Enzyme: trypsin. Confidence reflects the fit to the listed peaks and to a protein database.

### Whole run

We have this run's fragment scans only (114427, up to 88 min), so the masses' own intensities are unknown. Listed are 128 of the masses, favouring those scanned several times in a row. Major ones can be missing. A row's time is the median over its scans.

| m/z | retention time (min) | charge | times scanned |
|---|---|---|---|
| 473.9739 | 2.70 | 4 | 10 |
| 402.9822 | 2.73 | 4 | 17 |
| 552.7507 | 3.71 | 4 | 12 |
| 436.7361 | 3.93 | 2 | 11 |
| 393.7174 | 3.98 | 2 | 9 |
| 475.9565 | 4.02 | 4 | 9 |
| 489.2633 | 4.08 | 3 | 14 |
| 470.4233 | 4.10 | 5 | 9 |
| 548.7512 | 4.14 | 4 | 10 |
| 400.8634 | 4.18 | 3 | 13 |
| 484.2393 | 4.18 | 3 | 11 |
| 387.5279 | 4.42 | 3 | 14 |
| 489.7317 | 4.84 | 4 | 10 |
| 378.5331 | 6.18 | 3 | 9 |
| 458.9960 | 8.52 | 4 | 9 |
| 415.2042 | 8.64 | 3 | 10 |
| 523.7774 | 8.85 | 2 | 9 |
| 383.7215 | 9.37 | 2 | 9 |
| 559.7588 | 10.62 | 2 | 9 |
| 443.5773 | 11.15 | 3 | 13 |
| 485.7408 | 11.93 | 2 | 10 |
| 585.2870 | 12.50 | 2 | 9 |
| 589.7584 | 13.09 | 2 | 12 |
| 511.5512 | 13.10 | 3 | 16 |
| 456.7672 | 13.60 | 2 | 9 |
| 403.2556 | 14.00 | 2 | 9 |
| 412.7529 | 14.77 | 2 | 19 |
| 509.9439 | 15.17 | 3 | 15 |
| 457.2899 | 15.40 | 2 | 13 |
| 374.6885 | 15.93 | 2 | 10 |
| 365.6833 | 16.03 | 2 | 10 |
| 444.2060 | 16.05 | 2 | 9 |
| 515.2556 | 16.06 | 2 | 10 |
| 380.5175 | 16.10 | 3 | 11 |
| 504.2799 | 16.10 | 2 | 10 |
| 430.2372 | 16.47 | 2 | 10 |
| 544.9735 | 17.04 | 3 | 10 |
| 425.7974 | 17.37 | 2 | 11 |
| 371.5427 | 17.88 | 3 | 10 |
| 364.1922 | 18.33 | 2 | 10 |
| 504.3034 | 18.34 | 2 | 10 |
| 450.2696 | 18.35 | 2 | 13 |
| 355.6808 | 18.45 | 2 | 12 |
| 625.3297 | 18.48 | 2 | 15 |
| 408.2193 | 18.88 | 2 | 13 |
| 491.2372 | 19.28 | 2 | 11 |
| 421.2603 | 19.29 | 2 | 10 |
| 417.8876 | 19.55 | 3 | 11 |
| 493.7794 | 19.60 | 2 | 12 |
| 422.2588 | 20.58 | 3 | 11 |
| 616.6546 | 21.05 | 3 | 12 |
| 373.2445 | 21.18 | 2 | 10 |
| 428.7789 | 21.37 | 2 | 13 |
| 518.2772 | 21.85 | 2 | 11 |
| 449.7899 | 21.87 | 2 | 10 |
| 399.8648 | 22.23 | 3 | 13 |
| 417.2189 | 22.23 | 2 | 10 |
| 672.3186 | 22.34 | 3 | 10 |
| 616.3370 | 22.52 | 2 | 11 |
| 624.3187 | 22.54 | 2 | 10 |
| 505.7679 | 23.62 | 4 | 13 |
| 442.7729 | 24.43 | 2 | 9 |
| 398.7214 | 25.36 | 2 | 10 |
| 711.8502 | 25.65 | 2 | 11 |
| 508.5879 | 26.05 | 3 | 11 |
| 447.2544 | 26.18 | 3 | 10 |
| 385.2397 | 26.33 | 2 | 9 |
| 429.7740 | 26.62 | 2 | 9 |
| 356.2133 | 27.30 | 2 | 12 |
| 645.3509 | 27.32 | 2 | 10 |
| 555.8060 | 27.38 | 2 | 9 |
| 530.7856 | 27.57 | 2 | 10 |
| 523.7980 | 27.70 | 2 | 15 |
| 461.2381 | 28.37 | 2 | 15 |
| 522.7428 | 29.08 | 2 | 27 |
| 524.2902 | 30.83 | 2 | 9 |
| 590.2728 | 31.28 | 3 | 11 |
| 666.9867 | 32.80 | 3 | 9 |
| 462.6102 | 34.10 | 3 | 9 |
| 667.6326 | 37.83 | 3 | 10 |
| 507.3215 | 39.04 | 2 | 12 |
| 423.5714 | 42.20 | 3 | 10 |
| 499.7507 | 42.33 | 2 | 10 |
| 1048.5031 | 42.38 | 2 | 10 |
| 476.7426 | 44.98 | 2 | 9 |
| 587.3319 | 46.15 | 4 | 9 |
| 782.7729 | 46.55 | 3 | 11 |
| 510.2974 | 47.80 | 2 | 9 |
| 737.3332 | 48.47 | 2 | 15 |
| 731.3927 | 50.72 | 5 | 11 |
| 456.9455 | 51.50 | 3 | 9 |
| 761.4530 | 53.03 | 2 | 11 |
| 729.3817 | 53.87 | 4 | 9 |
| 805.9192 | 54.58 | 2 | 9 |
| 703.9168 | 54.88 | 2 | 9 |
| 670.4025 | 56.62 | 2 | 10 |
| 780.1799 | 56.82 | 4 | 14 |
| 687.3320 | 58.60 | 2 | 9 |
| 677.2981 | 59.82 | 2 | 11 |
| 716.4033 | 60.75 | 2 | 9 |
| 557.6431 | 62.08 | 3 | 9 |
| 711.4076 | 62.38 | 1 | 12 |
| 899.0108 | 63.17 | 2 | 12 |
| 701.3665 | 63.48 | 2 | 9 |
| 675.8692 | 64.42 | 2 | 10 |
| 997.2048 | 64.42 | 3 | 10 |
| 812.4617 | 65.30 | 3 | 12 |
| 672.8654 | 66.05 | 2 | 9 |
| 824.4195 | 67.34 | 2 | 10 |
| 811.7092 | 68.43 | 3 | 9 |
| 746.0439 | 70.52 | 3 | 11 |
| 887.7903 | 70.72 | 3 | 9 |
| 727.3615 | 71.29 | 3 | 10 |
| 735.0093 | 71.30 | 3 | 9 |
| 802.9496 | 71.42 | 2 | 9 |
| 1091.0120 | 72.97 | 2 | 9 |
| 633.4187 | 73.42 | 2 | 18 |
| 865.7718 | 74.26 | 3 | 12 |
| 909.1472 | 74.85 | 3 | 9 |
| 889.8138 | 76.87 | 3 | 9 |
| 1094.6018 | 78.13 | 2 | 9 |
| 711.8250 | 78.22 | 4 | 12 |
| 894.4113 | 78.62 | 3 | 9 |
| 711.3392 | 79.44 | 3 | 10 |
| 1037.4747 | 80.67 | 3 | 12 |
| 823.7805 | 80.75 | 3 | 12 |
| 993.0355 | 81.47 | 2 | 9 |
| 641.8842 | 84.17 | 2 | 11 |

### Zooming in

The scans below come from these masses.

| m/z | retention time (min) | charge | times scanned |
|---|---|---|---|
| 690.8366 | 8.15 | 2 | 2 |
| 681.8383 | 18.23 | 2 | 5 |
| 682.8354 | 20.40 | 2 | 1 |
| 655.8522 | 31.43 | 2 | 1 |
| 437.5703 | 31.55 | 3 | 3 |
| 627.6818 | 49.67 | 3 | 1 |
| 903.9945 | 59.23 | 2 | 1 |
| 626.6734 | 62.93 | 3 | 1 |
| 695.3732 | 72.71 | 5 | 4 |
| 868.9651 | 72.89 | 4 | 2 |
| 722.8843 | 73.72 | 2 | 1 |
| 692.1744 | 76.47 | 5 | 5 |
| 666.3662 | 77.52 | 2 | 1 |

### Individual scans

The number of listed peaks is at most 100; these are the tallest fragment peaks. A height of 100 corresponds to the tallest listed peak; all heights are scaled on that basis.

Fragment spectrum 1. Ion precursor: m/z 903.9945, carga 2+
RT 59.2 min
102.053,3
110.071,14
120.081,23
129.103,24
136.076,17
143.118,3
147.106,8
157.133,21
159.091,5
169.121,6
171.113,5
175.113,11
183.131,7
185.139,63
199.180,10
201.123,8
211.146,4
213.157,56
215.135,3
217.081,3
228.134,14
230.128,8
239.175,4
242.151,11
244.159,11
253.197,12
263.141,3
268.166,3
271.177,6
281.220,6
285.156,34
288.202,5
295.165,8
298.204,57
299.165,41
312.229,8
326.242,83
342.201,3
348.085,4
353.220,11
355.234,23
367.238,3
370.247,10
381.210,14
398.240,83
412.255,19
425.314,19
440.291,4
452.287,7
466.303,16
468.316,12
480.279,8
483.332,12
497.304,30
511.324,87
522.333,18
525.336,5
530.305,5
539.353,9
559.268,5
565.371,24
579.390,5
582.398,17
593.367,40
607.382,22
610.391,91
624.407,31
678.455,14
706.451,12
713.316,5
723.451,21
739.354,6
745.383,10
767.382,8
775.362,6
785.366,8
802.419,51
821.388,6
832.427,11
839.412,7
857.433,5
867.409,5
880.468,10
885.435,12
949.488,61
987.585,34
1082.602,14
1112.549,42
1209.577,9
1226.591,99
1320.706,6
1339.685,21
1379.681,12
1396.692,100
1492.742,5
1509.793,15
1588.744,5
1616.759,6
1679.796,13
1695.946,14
Assigned peaks:
y12+: 1396.692
y10+: 1226.591
int IGIN: 398.240
y8+: 949.488
y7+: 802.419
y9+: 1112.549
b9-H2O+: 987.585
int GIN: 285.156
immonium F: 120.081
a2+: 157.133
y11+: 1339.685
immonium Y: 136.076
y13+: 1509.793
b5+: 468.316
y12-NH3+: 1379.681
y6+: 745.383
y10-NH3+: 1209.577
y2-NH3+: 271.177
y13-NH3+: 1492.742
y2+: 288.202
y4+: 530.305
Candidate: ALLIGINYFGSQNQLR (prob. 0.99)

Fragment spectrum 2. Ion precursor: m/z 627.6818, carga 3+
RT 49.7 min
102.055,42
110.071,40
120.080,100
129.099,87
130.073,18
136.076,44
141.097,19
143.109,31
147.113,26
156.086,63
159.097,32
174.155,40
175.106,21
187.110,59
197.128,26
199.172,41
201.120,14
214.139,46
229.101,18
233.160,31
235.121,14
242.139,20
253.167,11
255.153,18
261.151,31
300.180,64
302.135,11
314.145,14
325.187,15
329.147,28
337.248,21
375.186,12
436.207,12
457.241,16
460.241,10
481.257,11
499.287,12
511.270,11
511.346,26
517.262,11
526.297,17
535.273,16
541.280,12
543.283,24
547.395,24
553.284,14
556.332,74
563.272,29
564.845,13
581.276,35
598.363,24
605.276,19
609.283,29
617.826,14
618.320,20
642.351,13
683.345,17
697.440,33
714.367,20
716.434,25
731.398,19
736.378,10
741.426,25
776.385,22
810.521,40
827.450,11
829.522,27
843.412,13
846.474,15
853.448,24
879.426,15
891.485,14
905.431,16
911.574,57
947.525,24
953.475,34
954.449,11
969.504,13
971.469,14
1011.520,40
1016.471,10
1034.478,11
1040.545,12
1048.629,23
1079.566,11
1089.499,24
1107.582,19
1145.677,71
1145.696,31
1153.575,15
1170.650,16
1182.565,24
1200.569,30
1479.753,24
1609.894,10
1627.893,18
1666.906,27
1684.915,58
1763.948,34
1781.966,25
Assigned peaks:
immonium F: 120.080
y10+: 1145.677
y15+: 1684.915
y8+: 911.574
immonium H: 110.071
y7+: 810.521
y16-H2O+: 1763.948
y6+: 697.440
y15-H2O+: 1666.906
b2+: 197.128
y16+: 1781.966
y5+: 598.363
b14-NH3+: 1479.753
y9+: 1048.629
y14+: 1627.893
int NPI: 325.187
y16++: 891.485
b12++: 642.351
b7+: 736.378
y14-H2O+: 1609.894
Candidate: VPGFSTFPHTLVVNPIR (prob. 0.99)

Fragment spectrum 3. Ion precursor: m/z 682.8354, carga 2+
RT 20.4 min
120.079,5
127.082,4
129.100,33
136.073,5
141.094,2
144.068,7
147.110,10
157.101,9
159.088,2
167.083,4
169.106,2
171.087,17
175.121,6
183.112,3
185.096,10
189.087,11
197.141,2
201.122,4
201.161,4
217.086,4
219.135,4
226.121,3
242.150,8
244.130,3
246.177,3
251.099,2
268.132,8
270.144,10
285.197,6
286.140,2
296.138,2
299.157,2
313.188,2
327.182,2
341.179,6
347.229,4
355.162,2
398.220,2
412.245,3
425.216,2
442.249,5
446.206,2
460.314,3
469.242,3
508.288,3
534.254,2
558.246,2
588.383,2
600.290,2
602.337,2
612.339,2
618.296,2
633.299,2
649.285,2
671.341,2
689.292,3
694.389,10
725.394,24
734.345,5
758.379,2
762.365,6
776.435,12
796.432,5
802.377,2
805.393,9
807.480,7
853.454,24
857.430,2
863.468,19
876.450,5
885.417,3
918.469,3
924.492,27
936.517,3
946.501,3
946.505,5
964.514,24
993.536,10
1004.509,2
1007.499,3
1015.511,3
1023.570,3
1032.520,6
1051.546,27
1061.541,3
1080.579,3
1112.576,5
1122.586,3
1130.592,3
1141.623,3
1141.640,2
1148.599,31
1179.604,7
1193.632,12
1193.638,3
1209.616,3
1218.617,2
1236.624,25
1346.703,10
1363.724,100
Assigned peaks:
y11+: 1148.599
y10+: 1051.546
y9+: 964.514
y8+: 863.468
y7+: 776.435
a2+: 189.087
y3+: 347.229
y9-H2O+: 946.501
y11-H2O+: 1130.592
y4+: 460.314
a3+: 286.140
Candidate: DTPSTSGMQLTVK (prob. 0.90)
Likely interfering peptide: KGGEGEISVFVSR, charge 2, m/z 682.87; its peaks: y1+ 175.121, y4+ 508.288, b7+ 671.341, y6+ 694.389, y8+ 936.517, y9+ 993.536, b10+ 1004.509, y10+ 1122.586, y11+ 1179.604, y12+ 1236.624

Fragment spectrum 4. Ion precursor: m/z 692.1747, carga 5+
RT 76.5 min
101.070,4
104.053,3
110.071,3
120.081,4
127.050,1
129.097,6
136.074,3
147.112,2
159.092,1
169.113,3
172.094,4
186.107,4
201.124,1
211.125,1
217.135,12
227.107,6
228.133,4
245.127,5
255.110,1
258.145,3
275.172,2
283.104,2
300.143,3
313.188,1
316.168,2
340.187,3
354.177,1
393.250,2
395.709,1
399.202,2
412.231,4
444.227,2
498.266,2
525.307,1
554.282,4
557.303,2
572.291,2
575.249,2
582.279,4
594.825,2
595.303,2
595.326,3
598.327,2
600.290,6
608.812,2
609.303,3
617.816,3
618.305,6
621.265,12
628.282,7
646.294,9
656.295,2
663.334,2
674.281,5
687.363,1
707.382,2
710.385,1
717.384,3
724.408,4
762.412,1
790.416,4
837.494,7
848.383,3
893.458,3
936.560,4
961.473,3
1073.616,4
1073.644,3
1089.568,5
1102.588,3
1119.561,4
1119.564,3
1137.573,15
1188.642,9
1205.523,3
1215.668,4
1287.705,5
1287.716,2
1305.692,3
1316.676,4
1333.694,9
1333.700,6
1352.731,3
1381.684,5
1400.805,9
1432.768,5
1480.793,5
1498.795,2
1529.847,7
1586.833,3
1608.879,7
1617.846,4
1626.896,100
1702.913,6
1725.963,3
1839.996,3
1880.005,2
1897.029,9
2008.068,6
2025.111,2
Assigned peaks:
y14+: 1626.896
b10+: 1137.573
a2+: 217.135
y10+: 1188.642
b12+: 1333.694
y12+: 1400.805
y17+: 1897.029
y13+: 1529.847
y14-H2O+: 1608.879
y7+: 837.494
y18-NH3+: 2008.068
b2+: 245.127
b13+: 1432.768
immonium Q: 101.070
y8+: 936.560
b10-H2O+: 1119.561
int PEIVD: 554.282
b15+: 1617.846
y9+: 1073.616
b12-NH3+: 1316.676
y3+: 412.231
int VQ: 228.133
y6+: 724.408
b11++: 617.816
a12+: 1305.692
y16+: 1839.996
immonium H: 110.071
y15+: 1725.963
int PEI: 340.187
b11-NH3++: 609.303
immonium M: 104.053
y2-NH3+: 258.145
y11+: 1287.716
y18+: 2025.111
y10++: 594.825
b5+: 557.303
y1+: 147.112
y2+: 275.172
int VQGN: 399.202
y27-NH3++: 1498.795
y17-NH3+: 1880.005
b4+: 444.227
b11-H2O++: 608.812
y6-NH3+: 707.382
b3+: 316.168
int LAQ: 313.188
y4+: 525.307
Candidate: MLAQLIEHNSPVVQGNVPEIVDHVIQALHQK (prob. 0.99)

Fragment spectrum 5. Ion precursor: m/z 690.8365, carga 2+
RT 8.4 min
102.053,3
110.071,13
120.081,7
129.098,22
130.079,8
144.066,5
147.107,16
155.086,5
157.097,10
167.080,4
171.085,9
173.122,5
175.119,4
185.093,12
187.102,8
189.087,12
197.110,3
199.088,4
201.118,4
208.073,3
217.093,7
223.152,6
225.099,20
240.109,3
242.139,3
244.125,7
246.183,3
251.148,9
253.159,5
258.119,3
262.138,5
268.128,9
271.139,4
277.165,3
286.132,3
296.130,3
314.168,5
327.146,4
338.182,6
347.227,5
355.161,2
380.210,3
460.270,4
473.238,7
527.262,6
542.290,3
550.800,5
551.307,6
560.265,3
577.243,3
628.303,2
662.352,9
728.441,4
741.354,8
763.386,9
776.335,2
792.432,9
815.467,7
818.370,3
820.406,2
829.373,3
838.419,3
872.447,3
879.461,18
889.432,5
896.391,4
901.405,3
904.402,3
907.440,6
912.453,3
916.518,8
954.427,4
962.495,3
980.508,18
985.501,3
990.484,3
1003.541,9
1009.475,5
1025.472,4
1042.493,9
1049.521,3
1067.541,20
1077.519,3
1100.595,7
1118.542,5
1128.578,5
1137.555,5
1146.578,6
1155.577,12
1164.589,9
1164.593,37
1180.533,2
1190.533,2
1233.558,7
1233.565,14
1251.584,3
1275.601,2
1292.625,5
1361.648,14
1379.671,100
Relative to scan 3, this peptide measures about 16.00 Da heavier. Recurring here: that scan's y3+. Moved by the same mass: that scan's y7+ to 792.432, y8+ to 879.461, y9+ to 980.508, y10+ to 1067.541, y11+ to 1164.593.
Assigned peaks:
y11+: 1164.593
y10+: 1067.541
y9+: 980.508
y8+: 879.461
a2+: 189.087
y7+: 792.432
y10-CH4SO+: 1003.541
y8-CH4SO+: 815.467
y11-CH4SO+: 1100.595
y11-H2O+: 1146.578
y3+: 347.227
y10-H2O+: 1049.521
y9-H2O+: 962.495
y2+: 246.183
Candidate: DTPSTSGM[Oxidation]QLTVK (prob. 0.99)

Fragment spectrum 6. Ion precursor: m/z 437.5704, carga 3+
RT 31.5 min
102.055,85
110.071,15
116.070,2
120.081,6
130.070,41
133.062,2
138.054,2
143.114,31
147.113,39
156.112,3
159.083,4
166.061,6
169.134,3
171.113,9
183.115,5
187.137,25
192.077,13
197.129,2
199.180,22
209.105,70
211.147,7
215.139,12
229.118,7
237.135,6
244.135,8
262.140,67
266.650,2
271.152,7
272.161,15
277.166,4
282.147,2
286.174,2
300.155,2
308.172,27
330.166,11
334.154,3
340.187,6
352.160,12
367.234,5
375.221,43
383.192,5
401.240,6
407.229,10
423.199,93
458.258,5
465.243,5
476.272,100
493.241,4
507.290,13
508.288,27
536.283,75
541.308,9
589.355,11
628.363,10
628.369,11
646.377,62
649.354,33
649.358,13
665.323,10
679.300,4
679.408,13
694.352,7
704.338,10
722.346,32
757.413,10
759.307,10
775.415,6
Assigned peaks:
y4+: 476.272
b4+: 423.199
immonium E: 102.055
b5+: 536.283
b2+: 209.105
y2+: 262.140
y6+: 646.377
y3+: 375.221
y1+: 147.113
b7+: 722.346
b3+: 308.172
a5+: 508.288
int GLT: 272.161
immonium H: 110.071
int HVD: 352.160
int LT: 215.139
y6-H2O+: 628.369
y5+: 589.355
int TLD: 330.166
b6+: 665.323
b7-H2O+: 704.338
y7-H2O+: 757.413
int GL: 171.113
a7+: 694.352
int DL: 229.118
y7+: 775.415
int HV: 237.135
y4-H2O+: 458.258
int HVDL: 465.243
int LT-H2O: 197.129
int LEG: 300.155
y5-H2O++: 286.174
int LEG-H2O: 282.147
Candidate: AHVDLEGLTLDK (prob. 0.99)

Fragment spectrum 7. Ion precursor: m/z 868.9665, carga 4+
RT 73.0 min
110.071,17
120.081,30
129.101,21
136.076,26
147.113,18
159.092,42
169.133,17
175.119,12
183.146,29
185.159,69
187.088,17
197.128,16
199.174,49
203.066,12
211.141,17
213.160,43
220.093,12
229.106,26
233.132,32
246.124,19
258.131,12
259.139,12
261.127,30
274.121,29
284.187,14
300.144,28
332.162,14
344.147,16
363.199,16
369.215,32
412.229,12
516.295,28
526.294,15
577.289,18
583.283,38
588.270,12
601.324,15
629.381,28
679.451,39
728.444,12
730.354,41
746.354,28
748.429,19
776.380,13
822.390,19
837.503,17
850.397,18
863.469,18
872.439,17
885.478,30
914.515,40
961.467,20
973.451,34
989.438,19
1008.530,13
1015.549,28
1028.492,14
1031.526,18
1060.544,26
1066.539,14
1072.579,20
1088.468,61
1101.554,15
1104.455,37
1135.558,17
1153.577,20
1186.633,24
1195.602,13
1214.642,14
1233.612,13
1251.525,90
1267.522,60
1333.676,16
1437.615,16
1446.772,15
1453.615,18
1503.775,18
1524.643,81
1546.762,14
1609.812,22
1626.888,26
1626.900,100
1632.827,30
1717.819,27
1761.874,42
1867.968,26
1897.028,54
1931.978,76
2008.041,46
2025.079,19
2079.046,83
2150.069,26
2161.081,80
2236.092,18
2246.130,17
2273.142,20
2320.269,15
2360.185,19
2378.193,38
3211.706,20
Against scan 4, the neutral mass is about 16.00 Da heavier. Recurring here: that scan's y1+, y3+, y7+, y14+, y17+ and y18+. Moved by the same mass: that scan's b2+ to 261.127, b3+ to 332.162, b10+ to 1153.577.
Assigned peaks:
y14+: 1626.900
y17+: 1897.028
y18-NH3+: 2008.041
a2+: 233.132
b2+: 261.127
b10+: 1153.577
y18+: 2025.079
b10++: 577.289
y1+: 147.113
b10-H2O+: 1135.558
immonium H: 110.071
y7+: 837.503
b2-CH4SO+: 197.128
y21+: 2320.269
b9+: 1066.539
b3+: 332.162
b11-NH3+: 1233.612
y3+: 412.229
Candidate: M[Oxidation]LAQLIEHNSPVVQGNVPEIVDHVIQALHQK (prob. 0.90)

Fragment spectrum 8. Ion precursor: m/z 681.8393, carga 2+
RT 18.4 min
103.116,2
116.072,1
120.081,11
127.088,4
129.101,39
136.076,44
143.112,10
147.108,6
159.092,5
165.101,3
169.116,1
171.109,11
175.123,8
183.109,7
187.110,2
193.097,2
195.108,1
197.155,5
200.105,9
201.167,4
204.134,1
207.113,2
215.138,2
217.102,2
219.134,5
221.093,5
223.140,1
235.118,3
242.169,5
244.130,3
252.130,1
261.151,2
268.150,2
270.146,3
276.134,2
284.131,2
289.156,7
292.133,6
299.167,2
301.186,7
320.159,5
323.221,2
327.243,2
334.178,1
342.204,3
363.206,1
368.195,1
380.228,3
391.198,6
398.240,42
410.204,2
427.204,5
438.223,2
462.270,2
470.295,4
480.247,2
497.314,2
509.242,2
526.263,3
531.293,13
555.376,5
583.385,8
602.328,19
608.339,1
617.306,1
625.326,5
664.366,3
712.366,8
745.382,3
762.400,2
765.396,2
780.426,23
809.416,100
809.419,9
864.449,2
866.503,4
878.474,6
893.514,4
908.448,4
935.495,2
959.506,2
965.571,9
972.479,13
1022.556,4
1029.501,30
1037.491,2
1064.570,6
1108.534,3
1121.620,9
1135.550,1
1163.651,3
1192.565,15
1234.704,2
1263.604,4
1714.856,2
Assigned peaks:
y7+: 809.416
immonium Y: 136.076
y9+: 1029.501
y10+: 1192.565
y8+: 972.479
y6+: 712.366
b4+: 391.198
y5+: 625.326
y11+: 1263.604
y4+: 462.270
a4+: 363.206
b3+: 334.178
Candidate: VAYGYPSYSTVR (prob. 0.99)

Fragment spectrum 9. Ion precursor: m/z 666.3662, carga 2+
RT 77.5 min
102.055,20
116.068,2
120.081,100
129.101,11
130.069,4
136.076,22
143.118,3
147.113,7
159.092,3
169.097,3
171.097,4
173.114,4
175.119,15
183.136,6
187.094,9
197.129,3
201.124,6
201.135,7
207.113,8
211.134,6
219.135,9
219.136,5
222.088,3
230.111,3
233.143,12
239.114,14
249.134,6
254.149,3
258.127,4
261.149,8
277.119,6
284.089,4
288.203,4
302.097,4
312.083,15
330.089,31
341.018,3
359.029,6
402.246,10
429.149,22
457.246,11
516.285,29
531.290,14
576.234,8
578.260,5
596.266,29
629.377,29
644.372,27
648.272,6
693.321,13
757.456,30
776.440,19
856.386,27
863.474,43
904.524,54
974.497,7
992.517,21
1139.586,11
Assigned peaks:
y6+: 757.456
y5+: 629.377
y4+: 516.285
immonium E: 102.055
y1+: 175.119
b10-H2O+: 1139.586
y3+: 402.246
y2+: 288.203
Candidate: KTTEDKLNNLR (prob. 0.85)

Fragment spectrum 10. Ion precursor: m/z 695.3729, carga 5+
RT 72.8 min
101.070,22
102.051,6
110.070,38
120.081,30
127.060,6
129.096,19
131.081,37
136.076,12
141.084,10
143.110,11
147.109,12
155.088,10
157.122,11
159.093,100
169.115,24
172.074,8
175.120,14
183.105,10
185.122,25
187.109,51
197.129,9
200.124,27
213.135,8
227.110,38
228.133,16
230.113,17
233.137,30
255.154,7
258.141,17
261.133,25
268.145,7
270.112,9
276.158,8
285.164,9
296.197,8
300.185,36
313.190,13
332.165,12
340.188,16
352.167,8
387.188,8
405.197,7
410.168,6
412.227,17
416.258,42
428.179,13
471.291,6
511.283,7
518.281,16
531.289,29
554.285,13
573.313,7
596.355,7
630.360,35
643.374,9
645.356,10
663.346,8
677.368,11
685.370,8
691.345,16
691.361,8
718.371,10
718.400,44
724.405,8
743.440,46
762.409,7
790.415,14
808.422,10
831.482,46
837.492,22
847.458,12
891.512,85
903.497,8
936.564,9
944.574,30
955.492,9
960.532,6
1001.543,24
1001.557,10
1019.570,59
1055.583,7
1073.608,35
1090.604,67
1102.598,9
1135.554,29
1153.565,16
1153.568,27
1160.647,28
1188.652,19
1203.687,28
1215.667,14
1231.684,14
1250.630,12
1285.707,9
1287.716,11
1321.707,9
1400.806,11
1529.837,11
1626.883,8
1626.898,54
Same neutral mass as scan 7, at another charge and at about the same time. Recurring here: scan 7's b3+, b10+, y3+, y7+ and y14+.
Assigned peaks:
y14+: 1626.898
immonium H: 110.070
y9+: 1073.608
b10-H2O+: 1135.554
y21++: 1160.647
b10+: 1153.568
immonium Q: 101.070
y7+: 837.492
y10+: 1188.652
y2-NH3+: 258.141
y3+: 412.227
b3+: 332.165
b11+: 1250.630
y12+: 1400.806
y13+: 1529.837
y11+: 1287.716
b15-H2O++: 808.422
y8+: 936.564
b2-CH4SO+: 197.129
y6+: 724.405
b5+: 573.313
y5+: 596.355
Candidate: M[Oxidation]LAQLIEHNSPVVQGNVPEIVDHVIQALHQK (prob. 0.99)

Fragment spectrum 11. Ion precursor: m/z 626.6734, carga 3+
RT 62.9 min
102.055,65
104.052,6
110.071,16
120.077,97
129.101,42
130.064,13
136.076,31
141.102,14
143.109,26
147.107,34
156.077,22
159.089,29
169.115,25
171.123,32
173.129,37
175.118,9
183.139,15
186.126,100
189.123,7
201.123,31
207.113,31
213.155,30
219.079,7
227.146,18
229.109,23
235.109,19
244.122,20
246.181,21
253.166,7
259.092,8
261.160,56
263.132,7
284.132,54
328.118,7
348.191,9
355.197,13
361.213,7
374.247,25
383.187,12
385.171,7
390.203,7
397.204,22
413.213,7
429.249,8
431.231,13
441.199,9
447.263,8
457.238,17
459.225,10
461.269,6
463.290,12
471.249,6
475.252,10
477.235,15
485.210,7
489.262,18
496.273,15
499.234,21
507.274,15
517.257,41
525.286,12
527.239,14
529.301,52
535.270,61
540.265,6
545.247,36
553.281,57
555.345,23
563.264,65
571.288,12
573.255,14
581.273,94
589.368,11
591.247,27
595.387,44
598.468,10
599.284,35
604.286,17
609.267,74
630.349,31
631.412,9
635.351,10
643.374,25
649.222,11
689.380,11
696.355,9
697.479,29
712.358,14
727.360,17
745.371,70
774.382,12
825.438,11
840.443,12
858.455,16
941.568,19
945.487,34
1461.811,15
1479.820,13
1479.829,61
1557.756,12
Assigned peaks:
y7+: 745.371
immonium E: 102.055
y5+: 529.301
y1-H2O+: 129.101
y9+: 945.487
y6+: 630.349
y2+: 246.181
y7-H2O+: 727.360
y8+: 858.455
y8-H2O+: 840.443
b6+: 689.380
b4+: 447.263
b4-H2O+: 429.249
y3+: 361.213
Candidate: LVSFIELESIDTPADVK selected as M+2 (prob. 0.90)

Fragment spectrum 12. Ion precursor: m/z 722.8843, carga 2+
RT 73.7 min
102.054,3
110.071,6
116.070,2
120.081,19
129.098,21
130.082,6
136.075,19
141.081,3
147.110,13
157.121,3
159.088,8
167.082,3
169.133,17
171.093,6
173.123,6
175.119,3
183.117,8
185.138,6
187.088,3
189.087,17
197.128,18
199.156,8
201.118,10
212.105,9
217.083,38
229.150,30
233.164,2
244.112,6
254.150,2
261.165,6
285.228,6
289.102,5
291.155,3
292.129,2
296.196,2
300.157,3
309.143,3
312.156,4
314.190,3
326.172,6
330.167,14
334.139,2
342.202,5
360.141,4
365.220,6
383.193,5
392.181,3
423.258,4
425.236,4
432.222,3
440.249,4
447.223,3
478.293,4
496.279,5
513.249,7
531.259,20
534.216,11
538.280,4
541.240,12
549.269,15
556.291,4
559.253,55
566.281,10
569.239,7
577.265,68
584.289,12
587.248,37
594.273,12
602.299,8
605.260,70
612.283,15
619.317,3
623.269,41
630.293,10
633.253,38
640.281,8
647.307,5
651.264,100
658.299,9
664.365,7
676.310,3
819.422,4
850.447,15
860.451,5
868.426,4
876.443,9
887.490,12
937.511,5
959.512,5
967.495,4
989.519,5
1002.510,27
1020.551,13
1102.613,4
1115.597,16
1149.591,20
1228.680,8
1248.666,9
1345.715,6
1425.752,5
Assigned peaks:
b2+: 217.083
y8+: 1002.510
immonium Y: 136.075
a2+: 189.087
y9+: 1115.597
b3+: 330.167
y1+: 147.110
y7+: 887.490
y10+: 1228.680
b3-H2O+: 312.156
y3+: 423.258
b4-H2O+: 425.236
immonium E: 102.054
Candidate: SELLDYLSTYIK (prob. 0.90)
Likely interfering peptide: VPVEGIWADIFAK, charge 2, m/z 722.89; its peaks: b2+ 197.128, b3+ 296.196, y3+ 365.220, y6+ 664.365, y7+ 850.447, y9+ 1020.551, y10+ 1149.591, y11+ 1248.666, y12+ 1345.715

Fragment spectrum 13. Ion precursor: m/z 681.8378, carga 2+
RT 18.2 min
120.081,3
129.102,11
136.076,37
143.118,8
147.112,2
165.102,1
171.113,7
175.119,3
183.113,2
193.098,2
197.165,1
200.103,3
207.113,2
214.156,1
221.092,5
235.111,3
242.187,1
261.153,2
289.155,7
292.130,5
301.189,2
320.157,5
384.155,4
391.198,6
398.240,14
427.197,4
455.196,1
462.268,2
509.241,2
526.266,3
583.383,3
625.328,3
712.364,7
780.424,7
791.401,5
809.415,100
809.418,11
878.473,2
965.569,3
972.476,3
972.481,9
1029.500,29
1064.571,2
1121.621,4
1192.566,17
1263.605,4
Same precursor as scan 8 and at about the same time. Recurring here: scan 8's y4+, y5+, y6+, y7+, y8+, y9+, y10+ and y11+.
Assigned peaks:
y7+: 809.415
immonium Y: 136.076
y9+: 1029.500
y10+: 1192.566
a2+: 143.118
b2+: 171.113
y6+: 712.364
b4+: 391.198
int YG: 221.092
y7-H2O+: 791.401
int AYG: 292.130
y11+: 1263.605
int YGY: 384.155
y1+: 175.119
y5+: 625.328
y8+: 972.476
y4+: 462.268
int YG-CO: 193.098
int AYGY: 455.196
Candidate: VAYGYPSYSTVR (prob. 0.99)

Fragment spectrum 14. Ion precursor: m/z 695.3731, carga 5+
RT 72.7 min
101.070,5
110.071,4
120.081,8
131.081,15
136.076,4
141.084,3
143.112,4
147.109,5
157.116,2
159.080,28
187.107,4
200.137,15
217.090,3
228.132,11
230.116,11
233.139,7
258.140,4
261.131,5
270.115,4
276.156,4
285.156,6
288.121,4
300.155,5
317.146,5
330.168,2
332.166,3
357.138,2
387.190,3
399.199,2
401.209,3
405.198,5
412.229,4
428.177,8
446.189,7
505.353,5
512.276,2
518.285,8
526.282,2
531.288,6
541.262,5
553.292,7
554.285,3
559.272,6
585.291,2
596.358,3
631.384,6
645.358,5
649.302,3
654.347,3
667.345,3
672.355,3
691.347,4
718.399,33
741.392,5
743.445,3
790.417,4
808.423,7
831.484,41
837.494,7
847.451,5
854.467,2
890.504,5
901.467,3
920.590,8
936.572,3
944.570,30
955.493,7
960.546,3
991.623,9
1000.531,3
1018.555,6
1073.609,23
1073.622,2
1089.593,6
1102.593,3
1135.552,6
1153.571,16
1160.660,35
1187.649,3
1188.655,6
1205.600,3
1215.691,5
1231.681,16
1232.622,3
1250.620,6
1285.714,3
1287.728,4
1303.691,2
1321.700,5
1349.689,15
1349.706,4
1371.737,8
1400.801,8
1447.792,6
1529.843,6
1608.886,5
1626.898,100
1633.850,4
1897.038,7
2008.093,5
Same precursor as scan 10 and at about the same time. The peaks in common include that scan's y8+, y9+, y10+, y11+, y12+, y13+, y14+ and y21++.
Assigned peaks:
y14+: 1626.898
y21++: 1160.660
b10+: 1153.571
b12+: 1349.689
y12+: 1400.801
b15-H2O++: 808.423
y17+: 1897.038
y7+: 837.494
y13+: 1529.843
int VQG: 285.156
b10-H2O+: 1135.552
b11+: 1250.620
y10+: 1188.655
y14-H2O+: 1608.886
immonium Q: 101.070
a12+: 1321.700
b2+: 261.131
y18-NH3+: 2008.093
b15+: 1633.850
y3+: 412.229
y2-NH3+: 258.140
int PEIVDH: 691.347
immonium H: 110.071
y11+: 1287.728
b11-H2O+: 1232.622
b3+: 332.166
y8+: 936.572
int PEIVD: 554.285
y5+: 596.358
y15-H2O++: 854.467
y9+: 1073.622
int VQGN: 399.199
Candidate: M[Oxidation]LAQLIEHNSPVVQGNVPEIVDHVIQALHQK (prob. 0.99)

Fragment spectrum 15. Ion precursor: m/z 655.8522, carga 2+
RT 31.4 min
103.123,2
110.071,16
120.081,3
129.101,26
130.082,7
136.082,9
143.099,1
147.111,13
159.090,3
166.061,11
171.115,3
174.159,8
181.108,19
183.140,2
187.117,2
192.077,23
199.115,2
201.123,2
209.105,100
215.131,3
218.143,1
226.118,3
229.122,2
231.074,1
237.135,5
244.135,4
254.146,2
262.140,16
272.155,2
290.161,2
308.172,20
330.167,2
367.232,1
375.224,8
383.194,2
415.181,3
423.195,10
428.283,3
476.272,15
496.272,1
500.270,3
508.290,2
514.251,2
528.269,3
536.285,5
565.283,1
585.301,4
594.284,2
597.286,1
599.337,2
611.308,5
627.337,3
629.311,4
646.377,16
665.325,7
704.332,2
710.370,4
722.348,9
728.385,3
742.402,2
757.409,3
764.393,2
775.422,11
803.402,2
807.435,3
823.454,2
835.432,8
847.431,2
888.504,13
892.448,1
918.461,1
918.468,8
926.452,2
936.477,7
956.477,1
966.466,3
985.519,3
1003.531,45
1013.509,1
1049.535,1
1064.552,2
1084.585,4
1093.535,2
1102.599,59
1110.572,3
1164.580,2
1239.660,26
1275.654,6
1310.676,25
The same neutral mass as scan 6, at another charge and at about the same time. Recurring here: that scan's b6+, b7+, y1+, y2+, y3+, y4+, y6+ and y7+.
Assigned peaks:
b2+: 209.105
y10+: 1102.599
y9+: 1003.531
y11+: 1239.660
y1-H2O+: 129.101
b3+: 308.172
a2+: 181.108
immonium H: 110.071
y2+: 262.140
y6+: 646.377
y4+: 476.272
y1+: 147.111
y8+: 888.504
y7+: 775.422
b4+: 423.195
b7+: 722.348
y3+: 375.224
b9-H2O+: 918.468
b8+: 835.432
b9+: 936.477
b6+: 665.325
b5+: 536.285
int HV: 237.135
y10-H2O+: 1084.585
y9-H2O+: 985.519
a8+: 807.435
int DLEG: 415.181
int GL: 171.115
y7-H2O+: 757.409
b3-H2O+: 290.161
a5+: 508.290
b7-H2O+: 704.332
int TLD: 330.167
b11+: 1164.580
Candidate: AHVDLEGLTLDK (prob. 0.99)

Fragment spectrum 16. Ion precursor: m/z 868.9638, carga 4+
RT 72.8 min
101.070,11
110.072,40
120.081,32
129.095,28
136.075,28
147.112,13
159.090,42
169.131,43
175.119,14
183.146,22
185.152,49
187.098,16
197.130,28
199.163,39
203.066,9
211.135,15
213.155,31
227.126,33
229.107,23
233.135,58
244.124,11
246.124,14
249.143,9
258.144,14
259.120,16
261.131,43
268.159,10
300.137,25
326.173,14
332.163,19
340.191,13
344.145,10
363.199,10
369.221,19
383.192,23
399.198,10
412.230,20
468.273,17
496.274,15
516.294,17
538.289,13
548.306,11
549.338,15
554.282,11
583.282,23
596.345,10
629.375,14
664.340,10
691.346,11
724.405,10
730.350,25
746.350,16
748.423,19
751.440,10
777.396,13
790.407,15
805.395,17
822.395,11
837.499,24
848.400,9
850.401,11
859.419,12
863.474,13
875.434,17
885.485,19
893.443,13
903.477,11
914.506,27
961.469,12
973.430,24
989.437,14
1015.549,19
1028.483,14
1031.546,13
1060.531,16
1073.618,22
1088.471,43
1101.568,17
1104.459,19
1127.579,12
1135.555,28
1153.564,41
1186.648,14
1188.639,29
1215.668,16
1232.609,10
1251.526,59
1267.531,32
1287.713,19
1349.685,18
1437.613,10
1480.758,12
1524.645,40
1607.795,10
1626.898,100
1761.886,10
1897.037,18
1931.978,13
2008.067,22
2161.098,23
The same neutral mass as scan 10, at another charge and at about the same time. Shared peaks include scan 10's y3+, y5+, y6+, y7+, y9+, y10+, y11+ and y14+.
Assigned peaks:
y14+: 1626.898
a2+: 233.135
b2+: 261.131
b10+: 1153.564
immonium H: 110.072
y10+: 1188.639
b10-H2O+: 1135.555
b2-CH4SO+: 197.130
y7+: 837.499
y18-NH3+: 2008.067
y9+: 1073.618
y3+: 412.230
b3+: 332.163
y11+: 1287.713
b12+: 1349.685
y17+: 1897.037
int VPE: 326.173
y2-NH3+: 258.144
y1+: 147.112
y15++: 863.474
immonium Q: 101.070
int PEIVD: 554.282
y6+: 724.405
int VQGN: 399.198
b11-H2O+: 1232.609
y5+: 596.345
Candidate: M[Oxidation]LAQLIEHNSPVVQGNVPEIVDHVIQALHQK (prob. 0.99)

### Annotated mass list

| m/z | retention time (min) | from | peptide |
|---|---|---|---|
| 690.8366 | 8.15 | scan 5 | DTPSTSGM[Oxidation]QLTVK |
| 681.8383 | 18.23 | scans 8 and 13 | VAYGYPSYSTVR |
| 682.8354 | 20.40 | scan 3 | DTPSTSGMQLTVK |
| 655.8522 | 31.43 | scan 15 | AHVDLEGLTLDK |
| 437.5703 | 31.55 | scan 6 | AHVDLEGLTLDK |
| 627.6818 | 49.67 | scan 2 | VPGFSTFPHTLVVNPIR |
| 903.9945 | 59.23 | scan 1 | ALLIGINYFGSQNQLR |
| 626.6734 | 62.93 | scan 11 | LVSFIELESIDTPADVK selected as M+2 |
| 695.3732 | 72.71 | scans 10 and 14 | M[Oxidation]LAQLIEHNSPVVQGNVPEIVDHVIQALHQK |
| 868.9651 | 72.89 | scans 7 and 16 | M[Oxidation]LAQLIEHNSPVVQGNVPEIVDHVIQALHQK |
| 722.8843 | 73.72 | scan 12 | SELLDYLSTYIK |
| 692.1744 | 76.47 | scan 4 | MLAQLIEHNSPVVQGNVPEIVDHVIQALHQK |
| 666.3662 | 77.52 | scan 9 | KTTEDKLNNLR |